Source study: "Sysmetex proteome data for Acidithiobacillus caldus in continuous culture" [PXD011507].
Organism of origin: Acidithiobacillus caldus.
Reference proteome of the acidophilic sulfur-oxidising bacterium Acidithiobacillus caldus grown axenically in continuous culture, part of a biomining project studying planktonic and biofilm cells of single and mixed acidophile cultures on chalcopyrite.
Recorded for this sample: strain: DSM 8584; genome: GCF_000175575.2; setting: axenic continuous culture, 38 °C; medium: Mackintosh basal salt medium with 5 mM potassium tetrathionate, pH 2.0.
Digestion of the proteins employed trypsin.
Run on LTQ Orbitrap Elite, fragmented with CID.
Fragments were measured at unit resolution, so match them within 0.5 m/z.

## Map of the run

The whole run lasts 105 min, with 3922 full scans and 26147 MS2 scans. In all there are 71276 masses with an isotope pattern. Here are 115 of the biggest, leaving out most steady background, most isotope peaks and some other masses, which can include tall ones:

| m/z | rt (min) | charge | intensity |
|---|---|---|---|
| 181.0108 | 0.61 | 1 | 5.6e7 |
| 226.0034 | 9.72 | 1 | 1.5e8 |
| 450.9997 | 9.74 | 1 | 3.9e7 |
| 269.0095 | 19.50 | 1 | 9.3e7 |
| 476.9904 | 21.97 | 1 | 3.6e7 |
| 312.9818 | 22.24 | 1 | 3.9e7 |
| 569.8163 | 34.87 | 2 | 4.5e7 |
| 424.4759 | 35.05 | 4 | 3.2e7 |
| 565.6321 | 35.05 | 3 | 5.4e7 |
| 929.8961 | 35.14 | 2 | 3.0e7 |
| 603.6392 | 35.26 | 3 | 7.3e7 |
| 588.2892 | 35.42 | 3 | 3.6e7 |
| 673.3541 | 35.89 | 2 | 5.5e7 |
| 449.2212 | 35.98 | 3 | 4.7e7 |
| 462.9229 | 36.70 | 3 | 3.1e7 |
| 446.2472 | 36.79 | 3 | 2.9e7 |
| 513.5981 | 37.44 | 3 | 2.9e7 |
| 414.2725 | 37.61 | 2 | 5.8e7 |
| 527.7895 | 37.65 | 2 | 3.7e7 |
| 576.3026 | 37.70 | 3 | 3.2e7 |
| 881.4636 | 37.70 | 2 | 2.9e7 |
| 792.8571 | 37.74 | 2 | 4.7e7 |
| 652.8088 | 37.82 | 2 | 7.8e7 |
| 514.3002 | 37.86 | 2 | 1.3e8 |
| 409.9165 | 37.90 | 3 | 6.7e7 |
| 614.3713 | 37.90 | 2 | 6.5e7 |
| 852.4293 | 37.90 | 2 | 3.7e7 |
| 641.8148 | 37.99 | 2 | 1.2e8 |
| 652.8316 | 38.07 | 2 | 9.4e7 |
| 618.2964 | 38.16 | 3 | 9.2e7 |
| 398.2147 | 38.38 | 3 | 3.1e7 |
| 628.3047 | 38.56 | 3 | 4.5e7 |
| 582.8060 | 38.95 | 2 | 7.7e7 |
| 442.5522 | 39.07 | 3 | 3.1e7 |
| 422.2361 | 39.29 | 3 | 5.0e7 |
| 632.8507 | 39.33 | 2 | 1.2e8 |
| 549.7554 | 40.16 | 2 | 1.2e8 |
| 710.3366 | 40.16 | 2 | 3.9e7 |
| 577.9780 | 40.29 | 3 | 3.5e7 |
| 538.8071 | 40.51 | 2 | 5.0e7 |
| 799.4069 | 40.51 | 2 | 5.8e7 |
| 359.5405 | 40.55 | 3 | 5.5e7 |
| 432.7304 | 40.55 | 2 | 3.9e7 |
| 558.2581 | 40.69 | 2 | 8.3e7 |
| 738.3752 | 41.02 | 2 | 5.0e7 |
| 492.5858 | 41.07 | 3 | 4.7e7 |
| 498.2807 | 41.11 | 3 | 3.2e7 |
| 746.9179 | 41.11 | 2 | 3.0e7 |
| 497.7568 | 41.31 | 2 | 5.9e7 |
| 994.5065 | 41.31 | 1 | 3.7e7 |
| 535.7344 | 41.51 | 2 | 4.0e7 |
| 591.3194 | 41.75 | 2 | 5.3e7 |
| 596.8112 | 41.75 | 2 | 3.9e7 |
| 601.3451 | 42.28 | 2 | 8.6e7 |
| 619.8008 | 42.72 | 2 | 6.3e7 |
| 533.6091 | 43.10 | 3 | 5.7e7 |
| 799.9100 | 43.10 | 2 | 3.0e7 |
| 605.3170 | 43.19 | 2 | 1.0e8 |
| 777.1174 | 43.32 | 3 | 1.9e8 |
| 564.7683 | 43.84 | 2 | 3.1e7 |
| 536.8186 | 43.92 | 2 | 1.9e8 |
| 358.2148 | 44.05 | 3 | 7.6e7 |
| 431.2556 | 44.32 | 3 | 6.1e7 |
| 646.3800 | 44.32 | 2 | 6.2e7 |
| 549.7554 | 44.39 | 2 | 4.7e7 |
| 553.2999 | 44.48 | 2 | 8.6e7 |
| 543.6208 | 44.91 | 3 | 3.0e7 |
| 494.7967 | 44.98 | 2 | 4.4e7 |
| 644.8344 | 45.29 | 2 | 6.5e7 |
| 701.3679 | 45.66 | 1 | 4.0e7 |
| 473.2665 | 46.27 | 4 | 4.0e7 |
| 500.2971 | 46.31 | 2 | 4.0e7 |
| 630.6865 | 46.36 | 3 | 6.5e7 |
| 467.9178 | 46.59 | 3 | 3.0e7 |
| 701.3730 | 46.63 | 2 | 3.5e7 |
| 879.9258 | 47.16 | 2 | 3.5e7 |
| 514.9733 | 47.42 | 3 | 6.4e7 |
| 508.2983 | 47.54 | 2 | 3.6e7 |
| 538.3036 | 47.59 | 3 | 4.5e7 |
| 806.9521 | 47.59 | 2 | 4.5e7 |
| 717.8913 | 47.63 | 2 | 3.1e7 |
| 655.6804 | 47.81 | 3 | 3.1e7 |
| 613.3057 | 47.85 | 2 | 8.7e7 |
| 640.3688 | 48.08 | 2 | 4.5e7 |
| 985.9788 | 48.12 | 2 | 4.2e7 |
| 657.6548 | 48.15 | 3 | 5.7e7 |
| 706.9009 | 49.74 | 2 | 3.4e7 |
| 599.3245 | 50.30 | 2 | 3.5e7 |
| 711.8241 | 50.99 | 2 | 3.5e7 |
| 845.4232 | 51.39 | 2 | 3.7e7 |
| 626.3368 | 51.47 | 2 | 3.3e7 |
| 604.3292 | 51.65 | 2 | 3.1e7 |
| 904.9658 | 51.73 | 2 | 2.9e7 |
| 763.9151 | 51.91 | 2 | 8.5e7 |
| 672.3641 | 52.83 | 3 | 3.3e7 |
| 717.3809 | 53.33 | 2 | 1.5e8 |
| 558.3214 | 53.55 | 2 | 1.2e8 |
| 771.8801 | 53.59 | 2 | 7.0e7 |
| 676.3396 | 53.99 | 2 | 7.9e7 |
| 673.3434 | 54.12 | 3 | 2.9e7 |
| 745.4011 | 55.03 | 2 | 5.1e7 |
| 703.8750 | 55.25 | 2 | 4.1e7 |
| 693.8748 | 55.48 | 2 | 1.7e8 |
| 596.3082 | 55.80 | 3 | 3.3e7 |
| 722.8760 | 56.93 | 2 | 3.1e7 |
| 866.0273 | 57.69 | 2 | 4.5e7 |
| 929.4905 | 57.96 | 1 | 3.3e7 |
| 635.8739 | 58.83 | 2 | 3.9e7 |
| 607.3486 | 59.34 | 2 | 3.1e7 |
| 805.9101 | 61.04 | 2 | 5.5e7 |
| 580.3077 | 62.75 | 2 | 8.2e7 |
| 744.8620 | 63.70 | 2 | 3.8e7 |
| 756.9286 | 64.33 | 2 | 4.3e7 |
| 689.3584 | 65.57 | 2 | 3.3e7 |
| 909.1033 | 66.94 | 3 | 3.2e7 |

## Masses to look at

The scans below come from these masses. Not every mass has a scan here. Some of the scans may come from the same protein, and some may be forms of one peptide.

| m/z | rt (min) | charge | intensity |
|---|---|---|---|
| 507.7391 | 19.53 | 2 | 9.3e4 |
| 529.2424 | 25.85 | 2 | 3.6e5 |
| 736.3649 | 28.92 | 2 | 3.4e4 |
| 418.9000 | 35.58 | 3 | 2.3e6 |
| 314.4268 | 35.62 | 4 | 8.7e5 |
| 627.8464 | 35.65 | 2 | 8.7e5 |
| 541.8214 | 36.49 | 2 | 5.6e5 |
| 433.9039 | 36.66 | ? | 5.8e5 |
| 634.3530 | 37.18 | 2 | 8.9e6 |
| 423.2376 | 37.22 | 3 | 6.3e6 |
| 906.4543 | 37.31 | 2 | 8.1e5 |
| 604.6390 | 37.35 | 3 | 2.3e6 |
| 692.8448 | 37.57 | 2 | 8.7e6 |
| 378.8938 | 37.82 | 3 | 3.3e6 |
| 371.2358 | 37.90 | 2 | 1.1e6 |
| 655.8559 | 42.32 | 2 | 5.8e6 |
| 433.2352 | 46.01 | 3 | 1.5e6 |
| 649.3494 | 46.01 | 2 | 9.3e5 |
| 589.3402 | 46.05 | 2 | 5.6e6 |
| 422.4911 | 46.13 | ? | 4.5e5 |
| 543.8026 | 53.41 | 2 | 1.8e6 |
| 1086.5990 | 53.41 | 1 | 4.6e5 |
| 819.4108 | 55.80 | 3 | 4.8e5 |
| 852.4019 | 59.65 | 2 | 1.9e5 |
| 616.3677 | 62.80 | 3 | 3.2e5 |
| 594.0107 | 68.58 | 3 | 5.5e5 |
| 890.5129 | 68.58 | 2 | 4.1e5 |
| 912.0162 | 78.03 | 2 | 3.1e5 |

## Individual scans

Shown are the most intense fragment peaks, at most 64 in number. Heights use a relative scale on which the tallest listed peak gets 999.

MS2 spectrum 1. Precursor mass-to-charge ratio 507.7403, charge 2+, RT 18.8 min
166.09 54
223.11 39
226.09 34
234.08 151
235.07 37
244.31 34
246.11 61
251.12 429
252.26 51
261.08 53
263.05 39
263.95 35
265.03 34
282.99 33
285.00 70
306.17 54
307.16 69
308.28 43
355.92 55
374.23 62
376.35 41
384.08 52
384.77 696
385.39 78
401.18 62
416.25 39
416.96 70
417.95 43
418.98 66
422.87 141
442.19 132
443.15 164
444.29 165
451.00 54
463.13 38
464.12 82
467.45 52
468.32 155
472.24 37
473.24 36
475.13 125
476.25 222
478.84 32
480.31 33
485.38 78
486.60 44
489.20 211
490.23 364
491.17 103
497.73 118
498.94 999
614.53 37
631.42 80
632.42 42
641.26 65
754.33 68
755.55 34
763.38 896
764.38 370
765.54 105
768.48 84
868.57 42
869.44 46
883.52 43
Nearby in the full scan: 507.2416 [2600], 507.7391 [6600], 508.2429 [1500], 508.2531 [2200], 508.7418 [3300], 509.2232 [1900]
Assignment: MDHQELNK
Conf.: 99%
Identified fragments:
y2 261.08
y3 374.23
b3 384.08
y6 2+ 384.77
y7 2+ 442.19
prec-H2O 2+ 498.94
y5 631.42
y5 iso1 632.42
b5 641.26
b6 754.33
y6 768.48
y7 883.52

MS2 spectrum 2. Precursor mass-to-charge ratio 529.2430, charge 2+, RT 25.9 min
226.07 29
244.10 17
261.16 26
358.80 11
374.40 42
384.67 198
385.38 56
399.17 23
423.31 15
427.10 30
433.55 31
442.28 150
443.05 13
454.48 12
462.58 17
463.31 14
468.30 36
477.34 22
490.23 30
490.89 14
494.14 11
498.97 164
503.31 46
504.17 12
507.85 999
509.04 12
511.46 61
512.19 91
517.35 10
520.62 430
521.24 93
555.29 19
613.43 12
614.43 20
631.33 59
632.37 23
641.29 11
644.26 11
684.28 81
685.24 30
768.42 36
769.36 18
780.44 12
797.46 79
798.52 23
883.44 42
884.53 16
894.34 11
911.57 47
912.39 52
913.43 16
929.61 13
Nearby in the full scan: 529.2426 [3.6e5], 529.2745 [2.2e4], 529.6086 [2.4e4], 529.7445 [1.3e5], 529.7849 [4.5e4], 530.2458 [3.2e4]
Against scan 1, this peptide measures about 43.01 Da heavier. Recurring here: that scan's y2, y3, y5, y6, y6 2+ and y7 2+. Moved by the same mass: that scan's b3 to 427.10, b5 to 684.28, b6 to 797.46.
Assignment: (+43.01)-MDHQELNK
Conf.: 90%
Identified fragments:
y2 261.16
y3 374.40
y6 2+ 384.67
a3 399.17
b3 427.10
y7 2+ 442.28
y4 503.31
y4 iso1 504.17
prec-H2O 2+ 520.62
y5-NH3 614.43
y5 631.33
y5 iso1 632.37
b5 684.28
b5 iso1 685.24
y6 768.42
b6 797.46
b6 iso1 798.52

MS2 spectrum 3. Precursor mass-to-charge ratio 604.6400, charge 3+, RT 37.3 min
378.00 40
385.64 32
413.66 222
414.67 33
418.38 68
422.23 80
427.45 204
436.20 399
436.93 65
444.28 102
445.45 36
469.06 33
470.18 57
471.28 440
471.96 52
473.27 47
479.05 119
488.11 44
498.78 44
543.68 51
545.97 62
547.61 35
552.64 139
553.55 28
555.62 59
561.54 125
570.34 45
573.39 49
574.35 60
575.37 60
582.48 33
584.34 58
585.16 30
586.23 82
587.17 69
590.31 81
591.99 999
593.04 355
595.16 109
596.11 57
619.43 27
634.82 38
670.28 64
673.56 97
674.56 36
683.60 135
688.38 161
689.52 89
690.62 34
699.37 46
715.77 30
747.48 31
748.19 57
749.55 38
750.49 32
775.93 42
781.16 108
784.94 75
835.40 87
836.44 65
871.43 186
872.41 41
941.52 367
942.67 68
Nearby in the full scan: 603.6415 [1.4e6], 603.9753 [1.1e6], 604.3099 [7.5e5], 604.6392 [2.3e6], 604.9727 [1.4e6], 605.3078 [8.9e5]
Assignment: VGDRMNPTPEELTQPK
Conf.: 99%
Identified fragments:
b8-H2O 2+ 427.45
b8 2+ 436.20
y8 2+ 471.28
y4 473.27
y14 3+ 552.64
y10-H2O 2+ 561.54
y5 586.23
b6 673.56
b6 iso1 674.56
b8 871.43
b8 iso1 872.41
y8 941.52
y8 iso1 942.67

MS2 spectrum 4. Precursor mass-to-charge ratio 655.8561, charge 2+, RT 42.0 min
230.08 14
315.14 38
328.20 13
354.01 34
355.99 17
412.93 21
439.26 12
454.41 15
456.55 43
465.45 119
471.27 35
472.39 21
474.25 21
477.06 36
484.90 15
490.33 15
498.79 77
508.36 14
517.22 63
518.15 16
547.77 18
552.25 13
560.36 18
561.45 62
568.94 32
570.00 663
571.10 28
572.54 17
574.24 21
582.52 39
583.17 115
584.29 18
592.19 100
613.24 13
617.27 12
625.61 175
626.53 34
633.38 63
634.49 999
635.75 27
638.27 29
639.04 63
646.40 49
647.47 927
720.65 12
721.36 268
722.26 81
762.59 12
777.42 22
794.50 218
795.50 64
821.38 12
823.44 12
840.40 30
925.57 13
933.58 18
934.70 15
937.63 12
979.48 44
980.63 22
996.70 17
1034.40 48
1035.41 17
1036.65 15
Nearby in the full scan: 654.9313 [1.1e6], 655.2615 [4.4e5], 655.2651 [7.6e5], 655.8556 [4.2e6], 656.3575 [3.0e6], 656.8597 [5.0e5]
Assignment: (+43.01)-EGMRPLLRPAQ
Conf.: 80%
Identified fragments:
y3 315.14
y4 471.27
b4 517.22
b4 iso1 518.15
y10 2+ 570.00
b10 2+ 583.17
y7-NH3 777.42
y7 794.50
y7 iso1 795.50
b7 840.40
b8-NH3 979.48
b8-NH3 iso1 980.63

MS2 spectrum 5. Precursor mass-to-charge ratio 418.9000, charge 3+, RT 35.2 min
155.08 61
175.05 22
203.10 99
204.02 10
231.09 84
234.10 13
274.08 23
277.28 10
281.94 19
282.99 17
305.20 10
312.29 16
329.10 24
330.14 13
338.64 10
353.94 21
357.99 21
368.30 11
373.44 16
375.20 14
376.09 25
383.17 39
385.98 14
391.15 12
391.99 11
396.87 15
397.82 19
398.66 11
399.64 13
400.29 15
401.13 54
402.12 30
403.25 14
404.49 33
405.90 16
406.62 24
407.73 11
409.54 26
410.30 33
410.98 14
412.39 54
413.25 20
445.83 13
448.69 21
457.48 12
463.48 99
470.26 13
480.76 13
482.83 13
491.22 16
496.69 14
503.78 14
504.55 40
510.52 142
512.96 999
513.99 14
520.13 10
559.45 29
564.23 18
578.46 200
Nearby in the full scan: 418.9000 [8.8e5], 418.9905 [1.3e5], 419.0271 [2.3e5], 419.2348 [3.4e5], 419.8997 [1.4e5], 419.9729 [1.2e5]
Assignment: VMVMSHLGRPK
Conf.: 99%
Identified fragments:
a2 203.10
b2 231.09
y8 2+ 463.48
y9 2+ 512.96
y10 2+ 578.46

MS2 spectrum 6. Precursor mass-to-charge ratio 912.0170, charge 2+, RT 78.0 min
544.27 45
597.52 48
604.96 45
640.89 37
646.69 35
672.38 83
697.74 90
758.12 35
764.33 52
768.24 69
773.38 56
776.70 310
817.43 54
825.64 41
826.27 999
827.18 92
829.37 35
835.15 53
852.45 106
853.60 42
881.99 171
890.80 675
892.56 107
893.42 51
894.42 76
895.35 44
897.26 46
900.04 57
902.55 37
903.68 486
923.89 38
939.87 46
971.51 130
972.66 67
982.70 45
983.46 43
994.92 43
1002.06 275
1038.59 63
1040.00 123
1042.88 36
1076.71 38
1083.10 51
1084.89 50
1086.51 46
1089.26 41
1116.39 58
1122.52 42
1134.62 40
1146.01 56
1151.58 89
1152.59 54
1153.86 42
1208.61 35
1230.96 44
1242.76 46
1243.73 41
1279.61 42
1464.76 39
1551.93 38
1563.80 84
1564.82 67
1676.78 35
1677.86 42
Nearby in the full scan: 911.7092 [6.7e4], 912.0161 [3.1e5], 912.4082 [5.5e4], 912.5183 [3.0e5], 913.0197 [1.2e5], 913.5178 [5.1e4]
Assignment: (+43.01)-EVPLVRDWLGAGGAVLK
Conf.: 85%
Identified fragments:
y6 544.27
y8 672.38
b13 2+ 697.74
y15 2+ 776.70
y16 2+ 826.27
b7 852.45
b7 iso1 853.60
y10 971.51
y10 iso1 972.66
b8 1038.59
y11 1086.51
b9-NH3 1134.62
b9 1151.58
b9 iso1 1152.59
b10 1208.61
y12 1242.76
y12 iso1 1243.73
b11 1279.61
b14 1464.76
y15 1551.93
b15 1563.80
b15 iso1 1564.82
b16 1676.78
b16 iso1 1677.86

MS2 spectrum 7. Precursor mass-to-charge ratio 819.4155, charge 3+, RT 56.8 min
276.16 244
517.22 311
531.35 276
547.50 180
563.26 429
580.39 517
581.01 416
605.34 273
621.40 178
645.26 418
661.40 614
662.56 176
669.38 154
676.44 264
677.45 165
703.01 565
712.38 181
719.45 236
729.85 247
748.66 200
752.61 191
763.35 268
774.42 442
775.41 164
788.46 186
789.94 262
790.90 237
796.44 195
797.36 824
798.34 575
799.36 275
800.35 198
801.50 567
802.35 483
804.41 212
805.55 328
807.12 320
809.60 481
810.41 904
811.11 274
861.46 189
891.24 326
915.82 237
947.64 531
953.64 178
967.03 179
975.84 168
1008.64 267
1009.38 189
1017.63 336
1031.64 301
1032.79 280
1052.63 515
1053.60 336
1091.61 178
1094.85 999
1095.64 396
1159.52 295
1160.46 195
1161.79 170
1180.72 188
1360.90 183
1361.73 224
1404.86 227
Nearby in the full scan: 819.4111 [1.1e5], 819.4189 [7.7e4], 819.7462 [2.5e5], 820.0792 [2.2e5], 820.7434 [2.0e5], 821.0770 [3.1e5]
Assignment: VLIREDLNVPMDEAGQIGDDTR
Conf.: 90%
Identified fragments:
y2 276.16
y10 2+ 531.35
y5 563.26
y6 676.44
y13 2+ 703.01
y14 2+ 752.61
b13 2+ 763.35
y7 804.41
y15 2+ 809.60
y8 861.46
b16 2+ 891.24
b17 2+ 947.64
b8 953.64
b18-H2O 2+ 967.03
b18 2+ 975.84
b9 1052.63
b9 iso1 1053.60
y11-NH3 1159.52
y11-NH3 iso1 1160.46

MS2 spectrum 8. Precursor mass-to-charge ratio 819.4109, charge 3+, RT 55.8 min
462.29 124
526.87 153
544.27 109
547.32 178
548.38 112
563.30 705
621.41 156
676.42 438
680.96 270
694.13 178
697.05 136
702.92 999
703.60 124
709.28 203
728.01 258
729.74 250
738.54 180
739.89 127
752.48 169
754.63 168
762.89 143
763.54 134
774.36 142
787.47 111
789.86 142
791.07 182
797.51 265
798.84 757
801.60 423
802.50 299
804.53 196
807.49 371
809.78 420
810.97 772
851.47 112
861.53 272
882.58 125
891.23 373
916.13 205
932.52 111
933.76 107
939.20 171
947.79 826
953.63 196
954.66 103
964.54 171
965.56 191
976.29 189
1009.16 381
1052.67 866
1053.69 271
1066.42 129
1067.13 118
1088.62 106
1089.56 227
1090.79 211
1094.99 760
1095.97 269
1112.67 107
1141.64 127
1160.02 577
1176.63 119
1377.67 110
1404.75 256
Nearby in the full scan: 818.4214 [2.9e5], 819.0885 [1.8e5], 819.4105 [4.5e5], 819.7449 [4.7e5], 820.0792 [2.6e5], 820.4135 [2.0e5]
Same precursor as scan 7. Shared peaks include that scan's b18 2+, y5, y6, y7, y8, y13 2+, y14 2+ and y15 2+.
Assignment: VLIREDLNVPMDEAGQIGDDTR
Conf.: 99%
Identified fragments:
b9 2+ 526.87
y5 563.30
y6 676.42
y13 2+ 702.92
y14 2+ 752.48
b13 2+ 762.89
y7-NH3 787.47
b14 2+ 798.84
y7 804.53
y15 2+ 809.78
y8 861.53
b16 2+ 891.23
y9 932.52
b17 2+ 947.79
b8 953.63
b8 iso1 954.66
b18 2+ 976.29
b9 1052.67
b9 iso1 1053.69
b21 2+ 1141.64
y11 1176.63
y13 1404.75

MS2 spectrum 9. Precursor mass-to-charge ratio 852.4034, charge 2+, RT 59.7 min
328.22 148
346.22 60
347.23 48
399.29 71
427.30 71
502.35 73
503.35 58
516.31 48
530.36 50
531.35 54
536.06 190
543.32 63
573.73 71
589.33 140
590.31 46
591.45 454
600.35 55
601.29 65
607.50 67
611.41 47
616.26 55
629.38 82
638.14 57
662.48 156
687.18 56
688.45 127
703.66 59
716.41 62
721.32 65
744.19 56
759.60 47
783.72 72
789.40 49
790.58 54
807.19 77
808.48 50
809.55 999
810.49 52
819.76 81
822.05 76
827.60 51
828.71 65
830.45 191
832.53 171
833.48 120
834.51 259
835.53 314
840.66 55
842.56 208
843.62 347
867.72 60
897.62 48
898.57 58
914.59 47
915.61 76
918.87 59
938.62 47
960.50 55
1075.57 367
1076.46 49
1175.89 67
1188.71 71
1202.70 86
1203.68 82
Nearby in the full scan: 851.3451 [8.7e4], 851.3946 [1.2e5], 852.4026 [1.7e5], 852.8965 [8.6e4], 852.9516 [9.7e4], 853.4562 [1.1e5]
Assignment: WVTELPEFADDPER
Conf.: 90%
Identified fragments:
a5 601.29
b5-H2O 611.41
b5 629.38
prec-H2O 2+ 843.62
y8-H2O 960.50
y9 1075.57
y9 iso1 1076.46

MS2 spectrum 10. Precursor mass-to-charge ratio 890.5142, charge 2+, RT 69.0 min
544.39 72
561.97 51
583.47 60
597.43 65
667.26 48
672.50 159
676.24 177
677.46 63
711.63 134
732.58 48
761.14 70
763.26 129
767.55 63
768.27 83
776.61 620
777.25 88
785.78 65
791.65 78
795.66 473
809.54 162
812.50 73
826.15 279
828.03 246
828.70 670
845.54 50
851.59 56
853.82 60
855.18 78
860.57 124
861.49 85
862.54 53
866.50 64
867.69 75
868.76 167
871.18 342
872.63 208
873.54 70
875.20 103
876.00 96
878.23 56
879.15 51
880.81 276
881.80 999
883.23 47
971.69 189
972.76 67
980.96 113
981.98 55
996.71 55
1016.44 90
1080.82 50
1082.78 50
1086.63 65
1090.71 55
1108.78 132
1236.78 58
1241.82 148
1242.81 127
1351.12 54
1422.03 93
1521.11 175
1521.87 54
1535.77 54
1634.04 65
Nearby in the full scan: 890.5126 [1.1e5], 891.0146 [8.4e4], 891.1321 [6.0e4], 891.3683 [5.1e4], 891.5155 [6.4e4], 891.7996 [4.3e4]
Compared with scan 6, the neutral mass is about 43.01 Da lighter. Shared peaks include scan 6's y6, y8, y10, y11, y12, y15 2+ and y16 2+. Moved by the same mass, divided by the ion's charge: scan 6's b7 to 809.54, b9 to 1108.78, b11 to 1236.78, b13 2+ to 676.24.
Assignment: EVPLVRDWLGAGGAVLK
Conf.: 99%
Identified fragments:
y6 544.39
b10 2+ 583.47
y7-H2O 597.43
y8 672.50
b13 2+ 676.24
b14 2+ 711.63
y15 2+ 776.61
b7-H2O 791.65
b7 809.54
y16 2+ 826.15
prec-H2O 2+ 881.80
y10 971.69
y10 iso1 972.76
a9 1080.82
y11 1086.63
b9-H2O 1090.71
b9 1108.78
b11 1236.78
y12 1242.81

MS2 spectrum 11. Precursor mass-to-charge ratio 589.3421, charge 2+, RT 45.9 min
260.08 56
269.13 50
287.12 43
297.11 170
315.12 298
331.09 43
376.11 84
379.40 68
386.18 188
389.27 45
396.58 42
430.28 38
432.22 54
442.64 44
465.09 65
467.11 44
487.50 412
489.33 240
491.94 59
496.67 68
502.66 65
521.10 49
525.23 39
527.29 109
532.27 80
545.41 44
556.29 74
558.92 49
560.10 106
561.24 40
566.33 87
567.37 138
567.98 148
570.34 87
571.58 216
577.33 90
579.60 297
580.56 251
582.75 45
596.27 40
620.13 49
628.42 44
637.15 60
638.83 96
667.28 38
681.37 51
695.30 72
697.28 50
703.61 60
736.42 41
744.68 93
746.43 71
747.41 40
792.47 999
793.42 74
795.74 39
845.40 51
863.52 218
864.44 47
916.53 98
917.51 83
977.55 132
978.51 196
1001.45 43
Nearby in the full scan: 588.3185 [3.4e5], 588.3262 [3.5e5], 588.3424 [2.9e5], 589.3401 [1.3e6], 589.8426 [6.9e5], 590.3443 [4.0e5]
Assignment: (+43.01)-ASLAPVAAHLGK
Conf.: 80%
Identified fragments:
a3 287.12
b3-H2O 297.11
b3 315.12
b4 386.18
b5-H2O 465.09
b10 2+ 487.50
y5 525.23
y6 596.27
y7 695.30
y8 792.47
y8 iso1 793.42
y9 863.52
y9 iso1 864.44

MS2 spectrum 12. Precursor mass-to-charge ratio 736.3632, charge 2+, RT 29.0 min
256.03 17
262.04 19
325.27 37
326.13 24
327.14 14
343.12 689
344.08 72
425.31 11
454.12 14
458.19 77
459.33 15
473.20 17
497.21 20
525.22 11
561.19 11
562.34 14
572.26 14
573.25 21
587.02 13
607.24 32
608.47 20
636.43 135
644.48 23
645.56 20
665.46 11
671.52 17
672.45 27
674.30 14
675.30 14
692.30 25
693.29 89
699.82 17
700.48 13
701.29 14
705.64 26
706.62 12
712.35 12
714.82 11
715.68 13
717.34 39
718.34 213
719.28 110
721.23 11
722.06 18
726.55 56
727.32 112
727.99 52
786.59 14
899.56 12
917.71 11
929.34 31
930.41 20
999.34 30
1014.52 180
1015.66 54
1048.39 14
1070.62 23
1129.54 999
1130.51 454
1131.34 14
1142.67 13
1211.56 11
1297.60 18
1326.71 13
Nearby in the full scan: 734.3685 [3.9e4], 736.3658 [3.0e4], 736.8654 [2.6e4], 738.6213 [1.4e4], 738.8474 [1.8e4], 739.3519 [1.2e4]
Assignment: AELAASAERDDPAR
Conf.: 99%
Identified fragments:
y3-H2O 325.27
y3 343.12
y4 458.19
y4 iso1 459.33
y5 573.25
y12 2+ 636.43
prec-H2O 2+ 727.32
y8 929.34
y8 iso1 930.41
y9-NH3 999.34
b10 1014.52
b10 iso1 1015.66
y10-NH3 1070.62
b11 1129.54
b11 iso1 1130.51

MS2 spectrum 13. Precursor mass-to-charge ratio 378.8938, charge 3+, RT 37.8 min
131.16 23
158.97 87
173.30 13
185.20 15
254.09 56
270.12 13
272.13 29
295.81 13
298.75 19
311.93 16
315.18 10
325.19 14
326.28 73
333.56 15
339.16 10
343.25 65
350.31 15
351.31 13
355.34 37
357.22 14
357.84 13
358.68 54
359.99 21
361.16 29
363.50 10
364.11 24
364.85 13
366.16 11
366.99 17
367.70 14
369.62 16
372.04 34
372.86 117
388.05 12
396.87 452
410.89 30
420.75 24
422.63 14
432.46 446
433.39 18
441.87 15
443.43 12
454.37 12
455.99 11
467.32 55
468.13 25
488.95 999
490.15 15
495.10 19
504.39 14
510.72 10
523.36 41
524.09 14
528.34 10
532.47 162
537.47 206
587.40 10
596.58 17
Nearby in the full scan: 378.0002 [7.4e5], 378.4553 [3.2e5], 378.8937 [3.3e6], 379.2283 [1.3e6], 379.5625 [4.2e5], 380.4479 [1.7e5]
Assignment: ASLAPVAAHLGK
Conf.: 99%
Identified fragments:
a2 131.16
b2 158.97
b3-H2O 254.09
b3 272.13
b4 343.25
prec-H2O 3+ 372.86
y8 2+ 396.87
y9 2+ 432.46
y10 2+ 488.95
y11 2+ 532.47

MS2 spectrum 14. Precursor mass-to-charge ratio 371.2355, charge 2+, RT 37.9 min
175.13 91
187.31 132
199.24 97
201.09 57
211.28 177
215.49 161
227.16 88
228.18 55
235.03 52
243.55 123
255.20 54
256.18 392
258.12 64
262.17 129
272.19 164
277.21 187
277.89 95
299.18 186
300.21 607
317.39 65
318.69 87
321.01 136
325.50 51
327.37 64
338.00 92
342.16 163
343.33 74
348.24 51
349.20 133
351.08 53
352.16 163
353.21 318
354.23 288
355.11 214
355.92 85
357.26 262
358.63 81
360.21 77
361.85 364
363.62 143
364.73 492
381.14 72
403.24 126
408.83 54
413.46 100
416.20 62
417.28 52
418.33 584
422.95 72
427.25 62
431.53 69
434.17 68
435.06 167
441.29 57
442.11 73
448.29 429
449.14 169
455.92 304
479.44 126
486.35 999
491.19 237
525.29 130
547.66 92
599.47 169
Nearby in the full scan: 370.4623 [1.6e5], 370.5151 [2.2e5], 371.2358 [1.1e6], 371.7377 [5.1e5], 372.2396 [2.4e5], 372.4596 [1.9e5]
Assignment: AALPTLR
Conf.: 85%
Identified fragments:
y1 175.13
b3 256.18
y5 2+ 300.21
b4 353.21
prec-H2O 2+ 361.85
y4 486.35
y5 599.47

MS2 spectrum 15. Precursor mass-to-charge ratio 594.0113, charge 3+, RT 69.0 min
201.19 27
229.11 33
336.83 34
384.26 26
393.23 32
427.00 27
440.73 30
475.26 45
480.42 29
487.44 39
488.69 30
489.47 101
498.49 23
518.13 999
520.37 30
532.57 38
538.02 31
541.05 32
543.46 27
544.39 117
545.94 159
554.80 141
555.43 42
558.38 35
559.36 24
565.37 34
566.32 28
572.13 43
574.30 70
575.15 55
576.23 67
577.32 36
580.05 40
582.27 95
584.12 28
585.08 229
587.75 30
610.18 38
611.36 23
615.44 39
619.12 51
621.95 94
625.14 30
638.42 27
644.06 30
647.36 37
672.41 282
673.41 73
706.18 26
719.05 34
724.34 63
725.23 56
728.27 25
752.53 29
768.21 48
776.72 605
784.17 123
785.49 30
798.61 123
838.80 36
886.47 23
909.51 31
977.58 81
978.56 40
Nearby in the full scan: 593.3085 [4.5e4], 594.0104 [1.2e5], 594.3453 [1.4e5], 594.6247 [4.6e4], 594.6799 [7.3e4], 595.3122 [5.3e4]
The same neutral mass as scan 10, at another charge and at about the same time. Recurring here: scan 10's y6, y8 and y15 2+.
Assignment: EVPLVRDWLGAGGAVLK
Conf.: 99%
Identified fragments:
a2 201.19
b2 229.11
y8 2+ 336.83
y9 2+ 393.23
y5 487.44
b8-H2O 2+ 489.47
y15 3+ 518.13
y6 544.39
b9-H2O 2+ 545.94
b9 2+ 554.80
y7 615.44
y12 2+ 621.95
b12 2+ 647.36
y8 672.41
y8 iso1 673.41
y15 2+ 776.72
y9 785.49
b8-H2O 977.58
b8-H2O iso1 978.56

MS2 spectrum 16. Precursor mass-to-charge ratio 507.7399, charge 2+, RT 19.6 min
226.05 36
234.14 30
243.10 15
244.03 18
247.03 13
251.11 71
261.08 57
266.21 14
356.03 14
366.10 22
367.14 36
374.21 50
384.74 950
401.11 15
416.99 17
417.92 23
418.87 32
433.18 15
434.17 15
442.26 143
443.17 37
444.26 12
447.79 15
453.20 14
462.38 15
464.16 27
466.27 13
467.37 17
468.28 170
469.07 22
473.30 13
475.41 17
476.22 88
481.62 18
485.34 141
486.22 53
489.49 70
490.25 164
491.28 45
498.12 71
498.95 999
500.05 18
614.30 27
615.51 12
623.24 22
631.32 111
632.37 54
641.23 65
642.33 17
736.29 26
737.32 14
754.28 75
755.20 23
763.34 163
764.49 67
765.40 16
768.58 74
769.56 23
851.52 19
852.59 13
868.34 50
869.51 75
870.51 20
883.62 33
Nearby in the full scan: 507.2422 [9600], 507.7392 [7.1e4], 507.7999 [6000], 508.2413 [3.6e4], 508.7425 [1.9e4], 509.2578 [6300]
The same precursor as scan 1. Recurring here: scan 1's b5, b6, y2, y3, y5, y6 2+ and y7 2+.
Assignment: MDHQELNK
Conf.: 99%
Identified fragments:
y2 261.08
b3-H2O 366.10
y3 374.21
y6 2+ 384.74
y7 2+ 442.26
y4-H2O 485.34
prec-H2O 2+ 498.95
y5-NH3 614.30
b5-H2O 623.24
y5 631.32
y5 iso1 632.37
b5 641.23
b5 iso1 642.33
b6-H2O 736.29
b6 754.28
b6 iso1 755.20
b7 868.34

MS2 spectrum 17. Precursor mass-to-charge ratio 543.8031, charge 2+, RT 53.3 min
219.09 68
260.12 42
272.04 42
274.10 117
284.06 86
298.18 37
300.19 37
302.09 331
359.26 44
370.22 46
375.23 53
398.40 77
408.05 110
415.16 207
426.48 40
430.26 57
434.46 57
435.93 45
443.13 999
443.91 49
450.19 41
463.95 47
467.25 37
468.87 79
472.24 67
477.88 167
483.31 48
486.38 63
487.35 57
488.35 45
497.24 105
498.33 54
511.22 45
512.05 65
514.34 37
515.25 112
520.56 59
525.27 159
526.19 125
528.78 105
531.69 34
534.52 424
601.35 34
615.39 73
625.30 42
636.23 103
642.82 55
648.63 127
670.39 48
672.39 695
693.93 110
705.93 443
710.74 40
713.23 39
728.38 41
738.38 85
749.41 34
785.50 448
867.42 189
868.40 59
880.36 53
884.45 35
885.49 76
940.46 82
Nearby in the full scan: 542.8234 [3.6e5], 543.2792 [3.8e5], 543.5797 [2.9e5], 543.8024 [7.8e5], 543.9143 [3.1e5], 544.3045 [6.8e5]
Compared with scan 15, this peptide measures about 693.42 Da lighter. The peaks in common include that scan's y7, y8 and y9.
Assignment: DWLGAGGAVLK
Conf.: 99%
Identified fragments:
y2 260.12
a2 274.10
b2-H2O 284.06
b2 302.09
y3 359.26
b3 415.16
y4 430.26
b4 472.24
a5 515.25
b5-H2O 525.27
prec-H2O 2+ 534.52
y7 615.39
y8 672.39
b8 728.38
y9 785.50
b10 940.46

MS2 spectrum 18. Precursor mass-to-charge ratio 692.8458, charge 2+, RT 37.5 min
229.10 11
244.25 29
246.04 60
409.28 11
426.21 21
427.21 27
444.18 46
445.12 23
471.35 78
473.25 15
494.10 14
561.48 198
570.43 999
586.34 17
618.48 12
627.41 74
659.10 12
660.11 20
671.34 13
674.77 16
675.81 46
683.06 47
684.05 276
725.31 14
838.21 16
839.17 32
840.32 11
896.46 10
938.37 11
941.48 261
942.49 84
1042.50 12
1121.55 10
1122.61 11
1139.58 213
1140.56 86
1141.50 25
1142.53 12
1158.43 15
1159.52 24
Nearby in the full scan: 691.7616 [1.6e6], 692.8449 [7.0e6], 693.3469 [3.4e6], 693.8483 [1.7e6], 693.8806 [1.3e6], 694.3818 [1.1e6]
Compared with scan 3, this peptide measures about 427.22 Da lighter. Shared peaks include that scan's y4, y5, y8 and y8 2+. Shifted by that mass: scan 3's b6 to 246.04 (b2 here), b8 to 444.18 (b4 here).
Assignment: MNPTPEELTQPK
Conf.: 99%
Identified fragments:
y2 244.25
b2 246.04
b4-H2O 426.21
b4-NH3 427.21
b4 444.18
y8 2+ 471.35
y4 473.25
y10-H2O 2+ 561.48
y10 2+ 570.43
y5 586.34
y11 2+ 627.41
prec-H2O 2+ 684.05
y8 941.48
y8 iso1 942.49
y10 1139.58
y10 iso1 1140.56
b10 1141.50
b10 iso1 1142.53

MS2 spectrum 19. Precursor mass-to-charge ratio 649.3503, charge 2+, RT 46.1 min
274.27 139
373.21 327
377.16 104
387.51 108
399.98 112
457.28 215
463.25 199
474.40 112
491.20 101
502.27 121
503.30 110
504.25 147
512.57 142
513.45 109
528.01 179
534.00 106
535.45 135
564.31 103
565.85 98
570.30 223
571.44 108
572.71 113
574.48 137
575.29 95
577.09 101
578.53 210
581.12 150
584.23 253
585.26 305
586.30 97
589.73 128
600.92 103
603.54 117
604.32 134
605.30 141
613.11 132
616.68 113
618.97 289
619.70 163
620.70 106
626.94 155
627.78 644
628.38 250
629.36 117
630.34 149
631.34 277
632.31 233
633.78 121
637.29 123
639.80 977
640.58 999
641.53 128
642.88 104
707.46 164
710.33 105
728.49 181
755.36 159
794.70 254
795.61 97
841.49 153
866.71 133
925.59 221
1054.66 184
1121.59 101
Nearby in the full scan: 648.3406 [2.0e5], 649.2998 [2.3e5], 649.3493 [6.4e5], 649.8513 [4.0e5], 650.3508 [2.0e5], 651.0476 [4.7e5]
Assignment: (+43.01)-VMVMSHLGRPK
Conf.: 90%
Identified fragments:
b2 274.27
b3 373.21
y4 457.28
b4 504.25
y5 570.30
y5 iso1 571.44
y10 2+ 578.53
prec-H2O 2+ 640.58
y6 707.46
b6-H2O 710.33
b6 728.49
y7 794.70
y7 iso1 795.61
b7 841.49
y8 925.59
b9 1054.66

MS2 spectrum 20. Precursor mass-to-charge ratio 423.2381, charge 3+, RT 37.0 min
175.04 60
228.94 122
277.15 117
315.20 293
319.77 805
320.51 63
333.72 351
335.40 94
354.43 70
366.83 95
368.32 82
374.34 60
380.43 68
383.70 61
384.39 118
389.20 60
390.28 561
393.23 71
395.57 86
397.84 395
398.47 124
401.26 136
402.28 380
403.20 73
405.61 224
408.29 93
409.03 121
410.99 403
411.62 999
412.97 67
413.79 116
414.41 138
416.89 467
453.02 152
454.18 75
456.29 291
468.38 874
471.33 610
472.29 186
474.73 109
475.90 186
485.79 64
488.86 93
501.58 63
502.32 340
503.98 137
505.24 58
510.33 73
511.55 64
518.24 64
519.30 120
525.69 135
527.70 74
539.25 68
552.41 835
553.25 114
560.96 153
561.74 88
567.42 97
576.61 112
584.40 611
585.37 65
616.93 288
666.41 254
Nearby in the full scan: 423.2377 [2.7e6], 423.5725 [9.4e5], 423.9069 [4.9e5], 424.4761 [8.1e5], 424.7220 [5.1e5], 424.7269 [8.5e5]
Assignment: EGMRPLLRPAQ
Conf.: 99%
Identified fragments:
y3 315.20
y7 2+ 397.84
b4-H2O 456.29
y4 471.33
y4 iso1 472.29
y8 2+ 475.90
y5 584.40
y5 iso1 585.37

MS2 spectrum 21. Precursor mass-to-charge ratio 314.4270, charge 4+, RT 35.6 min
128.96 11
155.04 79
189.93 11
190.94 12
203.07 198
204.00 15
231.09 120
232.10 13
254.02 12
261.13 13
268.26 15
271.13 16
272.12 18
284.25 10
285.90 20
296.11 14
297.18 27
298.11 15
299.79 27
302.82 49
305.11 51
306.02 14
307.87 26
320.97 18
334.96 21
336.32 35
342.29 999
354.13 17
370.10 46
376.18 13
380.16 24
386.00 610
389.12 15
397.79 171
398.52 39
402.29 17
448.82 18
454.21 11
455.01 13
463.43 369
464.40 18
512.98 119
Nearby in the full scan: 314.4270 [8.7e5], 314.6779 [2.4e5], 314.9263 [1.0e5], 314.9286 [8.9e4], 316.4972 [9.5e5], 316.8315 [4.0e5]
Same neutral mass as scan 5, at another charge and at about the same time. Shared peaks include that scan's b2, y8 2+ and y9 2+.
Assignment: VMVMSHLGRPK
Conf.: 99%
Identified fragments:
a2 203.07
b2 231.09
y9 3+ 342.29
y10 3+ 386.00
y7 2+ 397.79
y8 2+ 463.43
y9 2+ 512.98

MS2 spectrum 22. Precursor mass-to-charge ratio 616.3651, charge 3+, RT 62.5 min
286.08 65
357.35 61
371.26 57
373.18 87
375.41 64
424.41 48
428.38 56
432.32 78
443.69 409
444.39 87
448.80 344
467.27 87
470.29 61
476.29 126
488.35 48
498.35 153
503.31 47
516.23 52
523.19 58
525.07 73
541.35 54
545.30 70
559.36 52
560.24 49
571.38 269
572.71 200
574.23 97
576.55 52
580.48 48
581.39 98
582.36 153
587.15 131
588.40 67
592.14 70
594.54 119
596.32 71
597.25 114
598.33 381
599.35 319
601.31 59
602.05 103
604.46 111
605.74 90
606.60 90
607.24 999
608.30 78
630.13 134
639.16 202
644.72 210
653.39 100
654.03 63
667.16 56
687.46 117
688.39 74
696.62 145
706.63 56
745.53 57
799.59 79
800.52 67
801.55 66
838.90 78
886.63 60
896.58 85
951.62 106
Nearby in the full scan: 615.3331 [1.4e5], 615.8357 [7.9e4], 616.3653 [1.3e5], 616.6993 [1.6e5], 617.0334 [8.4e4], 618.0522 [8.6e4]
Assignment: LGTVRPVDLPDLPLSVR
Conf.: 90%
Identified fragments:
b4 371.26
y8 2+ 448.80
b9-H2O 2+ 467.27
b9 2+ 476.29
y5 571.38
b11 2+ 582.36
b12 2+ 639.16
b13 2+ 687.46
y7 799.59
y8 896.58
b9 951.62

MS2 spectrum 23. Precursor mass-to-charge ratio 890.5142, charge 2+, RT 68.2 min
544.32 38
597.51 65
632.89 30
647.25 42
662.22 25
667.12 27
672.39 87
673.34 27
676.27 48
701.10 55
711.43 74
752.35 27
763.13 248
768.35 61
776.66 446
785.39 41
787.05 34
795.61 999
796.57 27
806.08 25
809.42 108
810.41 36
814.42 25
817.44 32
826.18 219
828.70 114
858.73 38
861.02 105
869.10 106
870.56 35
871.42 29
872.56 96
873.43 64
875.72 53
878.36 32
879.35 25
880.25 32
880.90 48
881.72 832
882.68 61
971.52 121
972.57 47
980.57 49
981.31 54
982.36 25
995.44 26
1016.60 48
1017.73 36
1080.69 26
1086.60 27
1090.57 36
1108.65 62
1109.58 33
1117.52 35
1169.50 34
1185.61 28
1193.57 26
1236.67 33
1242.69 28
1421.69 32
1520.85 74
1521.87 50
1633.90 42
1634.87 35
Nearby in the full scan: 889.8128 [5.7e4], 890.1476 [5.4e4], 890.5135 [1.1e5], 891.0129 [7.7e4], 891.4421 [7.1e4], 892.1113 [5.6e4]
The same precursor as scan 10. Shared peaks include scan 10's b11, y6, y8, y10, y11, y12, y15 2+ and y16 2+.
Assignment: EVPLVRDWLGAGGAVLK
Conf.: 99%
Identified fragments:
y6 544.32
y8 672.39
y8 iso1 673.34
y15 2+ 776.66
y9 785.39
b7 809.42
b7 iso1 810.41
y16 2+ 826.18
prec-H2O 2+ 881.72
y10 971.52
y10 iso1 972.57
b8 995.44
y11 1086.60
b9-H2O 1090.57
b9 1108.65
b9 iso1 1109.58
b11 1236.67
y12 1242.69
b14 1421.69
b15 1520.85
b15 iso1 1521.87

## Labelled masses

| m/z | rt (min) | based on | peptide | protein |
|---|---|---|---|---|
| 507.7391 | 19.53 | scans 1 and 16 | MDHQELNK | Uncharacterized protein (A0A1E7YRZ1) |
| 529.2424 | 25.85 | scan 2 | (+43.01)-MDHQELNK | Uncharacterized protein (A0A1E7YRZ1) |
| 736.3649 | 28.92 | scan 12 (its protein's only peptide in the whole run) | AELAASAERDDPAR | DUF541 domain-containing protein (A0A1E7YIZ6) (rests on one peptide) |
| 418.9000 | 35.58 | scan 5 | VMVMSHLGRPK | pgk |
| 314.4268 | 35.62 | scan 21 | VMVMSHLGRPK | pgk |
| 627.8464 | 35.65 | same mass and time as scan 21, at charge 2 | VMVMSHLGRPK | pgk |
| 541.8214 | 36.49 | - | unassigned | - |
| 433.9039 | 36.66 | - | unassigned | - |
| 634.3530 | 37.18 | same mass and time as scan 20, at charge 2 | EGMRPLLRPAQ | Uncharacterized protein (A0A1E7YRZ1) |
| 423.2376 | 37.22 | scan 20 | EGMRPLLRPAQ | Uncharacterized protein (A0A1E7YRZ1) |
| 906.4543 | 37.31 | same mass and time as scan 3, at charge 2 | VGDRMNPTPEELTQPK | Uncharacterized protein (A0A1E7YRZ1) |
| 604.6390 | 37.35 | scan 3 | VGDRMNPTPEELTQPK | Uncharacterized protein (A0A1E7YRZ1) |
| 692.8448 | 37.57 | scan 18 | MNPTPEELTQPK | Uncharacterized protein (A0A1E7YRZ1) |
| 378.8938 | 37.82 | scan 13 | ASLAPVAAHLGK | pgk |
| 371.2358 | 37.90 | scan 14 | AALPTLR | pgk |
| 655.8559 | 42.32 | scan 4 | (+43.01)-EGMRPLLRPAQ (uncertain) | Uncharacterized protein (A0A1E7YRZ1), if the peptide is right |
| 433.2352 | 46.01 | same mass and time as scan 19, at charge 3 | (+43.01)-VMVMSHLGRPK | pgk |
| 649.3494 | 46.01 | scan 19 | (+43.01)-VMVMSHLGRPK | pgk |
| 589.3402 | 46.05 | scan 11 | (+43.01)-ASLAPVAAHLGK (uncertain) | pgk, if the peptide is right |
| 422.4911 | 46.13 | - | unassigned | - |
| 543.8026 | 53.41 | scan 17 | DWLGAGGAVLK | pgk |
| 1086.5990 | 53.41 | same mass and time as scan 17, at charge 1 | DWLGAGGAVLK | pgk |
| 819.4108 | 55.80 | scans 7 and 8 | VLIREDLNVPMDEAGQIGDDTR | pgk |
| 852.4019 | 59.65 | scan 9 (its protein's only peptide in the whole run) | WVTELPEFADDPER | Fe-S assembly protein IscX (A0A1E7YJU3) (rests on one peptide) |
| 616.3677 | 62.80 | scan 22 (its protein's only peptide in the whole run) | LGTVRPVDLPDLPLSVR | Helicase SNF2 (A0A1E7YPD8) (rests on one peptide) |
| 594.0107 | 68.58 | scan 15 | EVPLVRDWLGAGGAVLK | pgk |
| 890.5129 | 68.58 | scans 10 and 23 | EVPLVRDWLGAGGAVLK | pgk |
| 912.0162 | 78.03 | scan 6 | (+43.01)-EVPLVRDWLGAGGAVLK | pgk |

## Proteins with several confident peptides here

- Scans 1, 2, 3, 16, 18 and 20: 4 peptides of Uncharacterized protein (BAE27_01000, A0A1E7YRZ1). These scans cover residues 1-8, 32-47 and 88-98 of its 98 residues. Scan 4 may belong here too.
- Scans 5, 6, 7, 8, 10, 13, 14, 15, 17, 19, 21 and 23: 6 peptides of Phosphoglycerate kinase (pgk, A0A1E7YWR9). These scans cover residues 16-37, 40-46, 55-65, 73-84 and 89-105 of its 398 residues. Scan 11 may belong here too.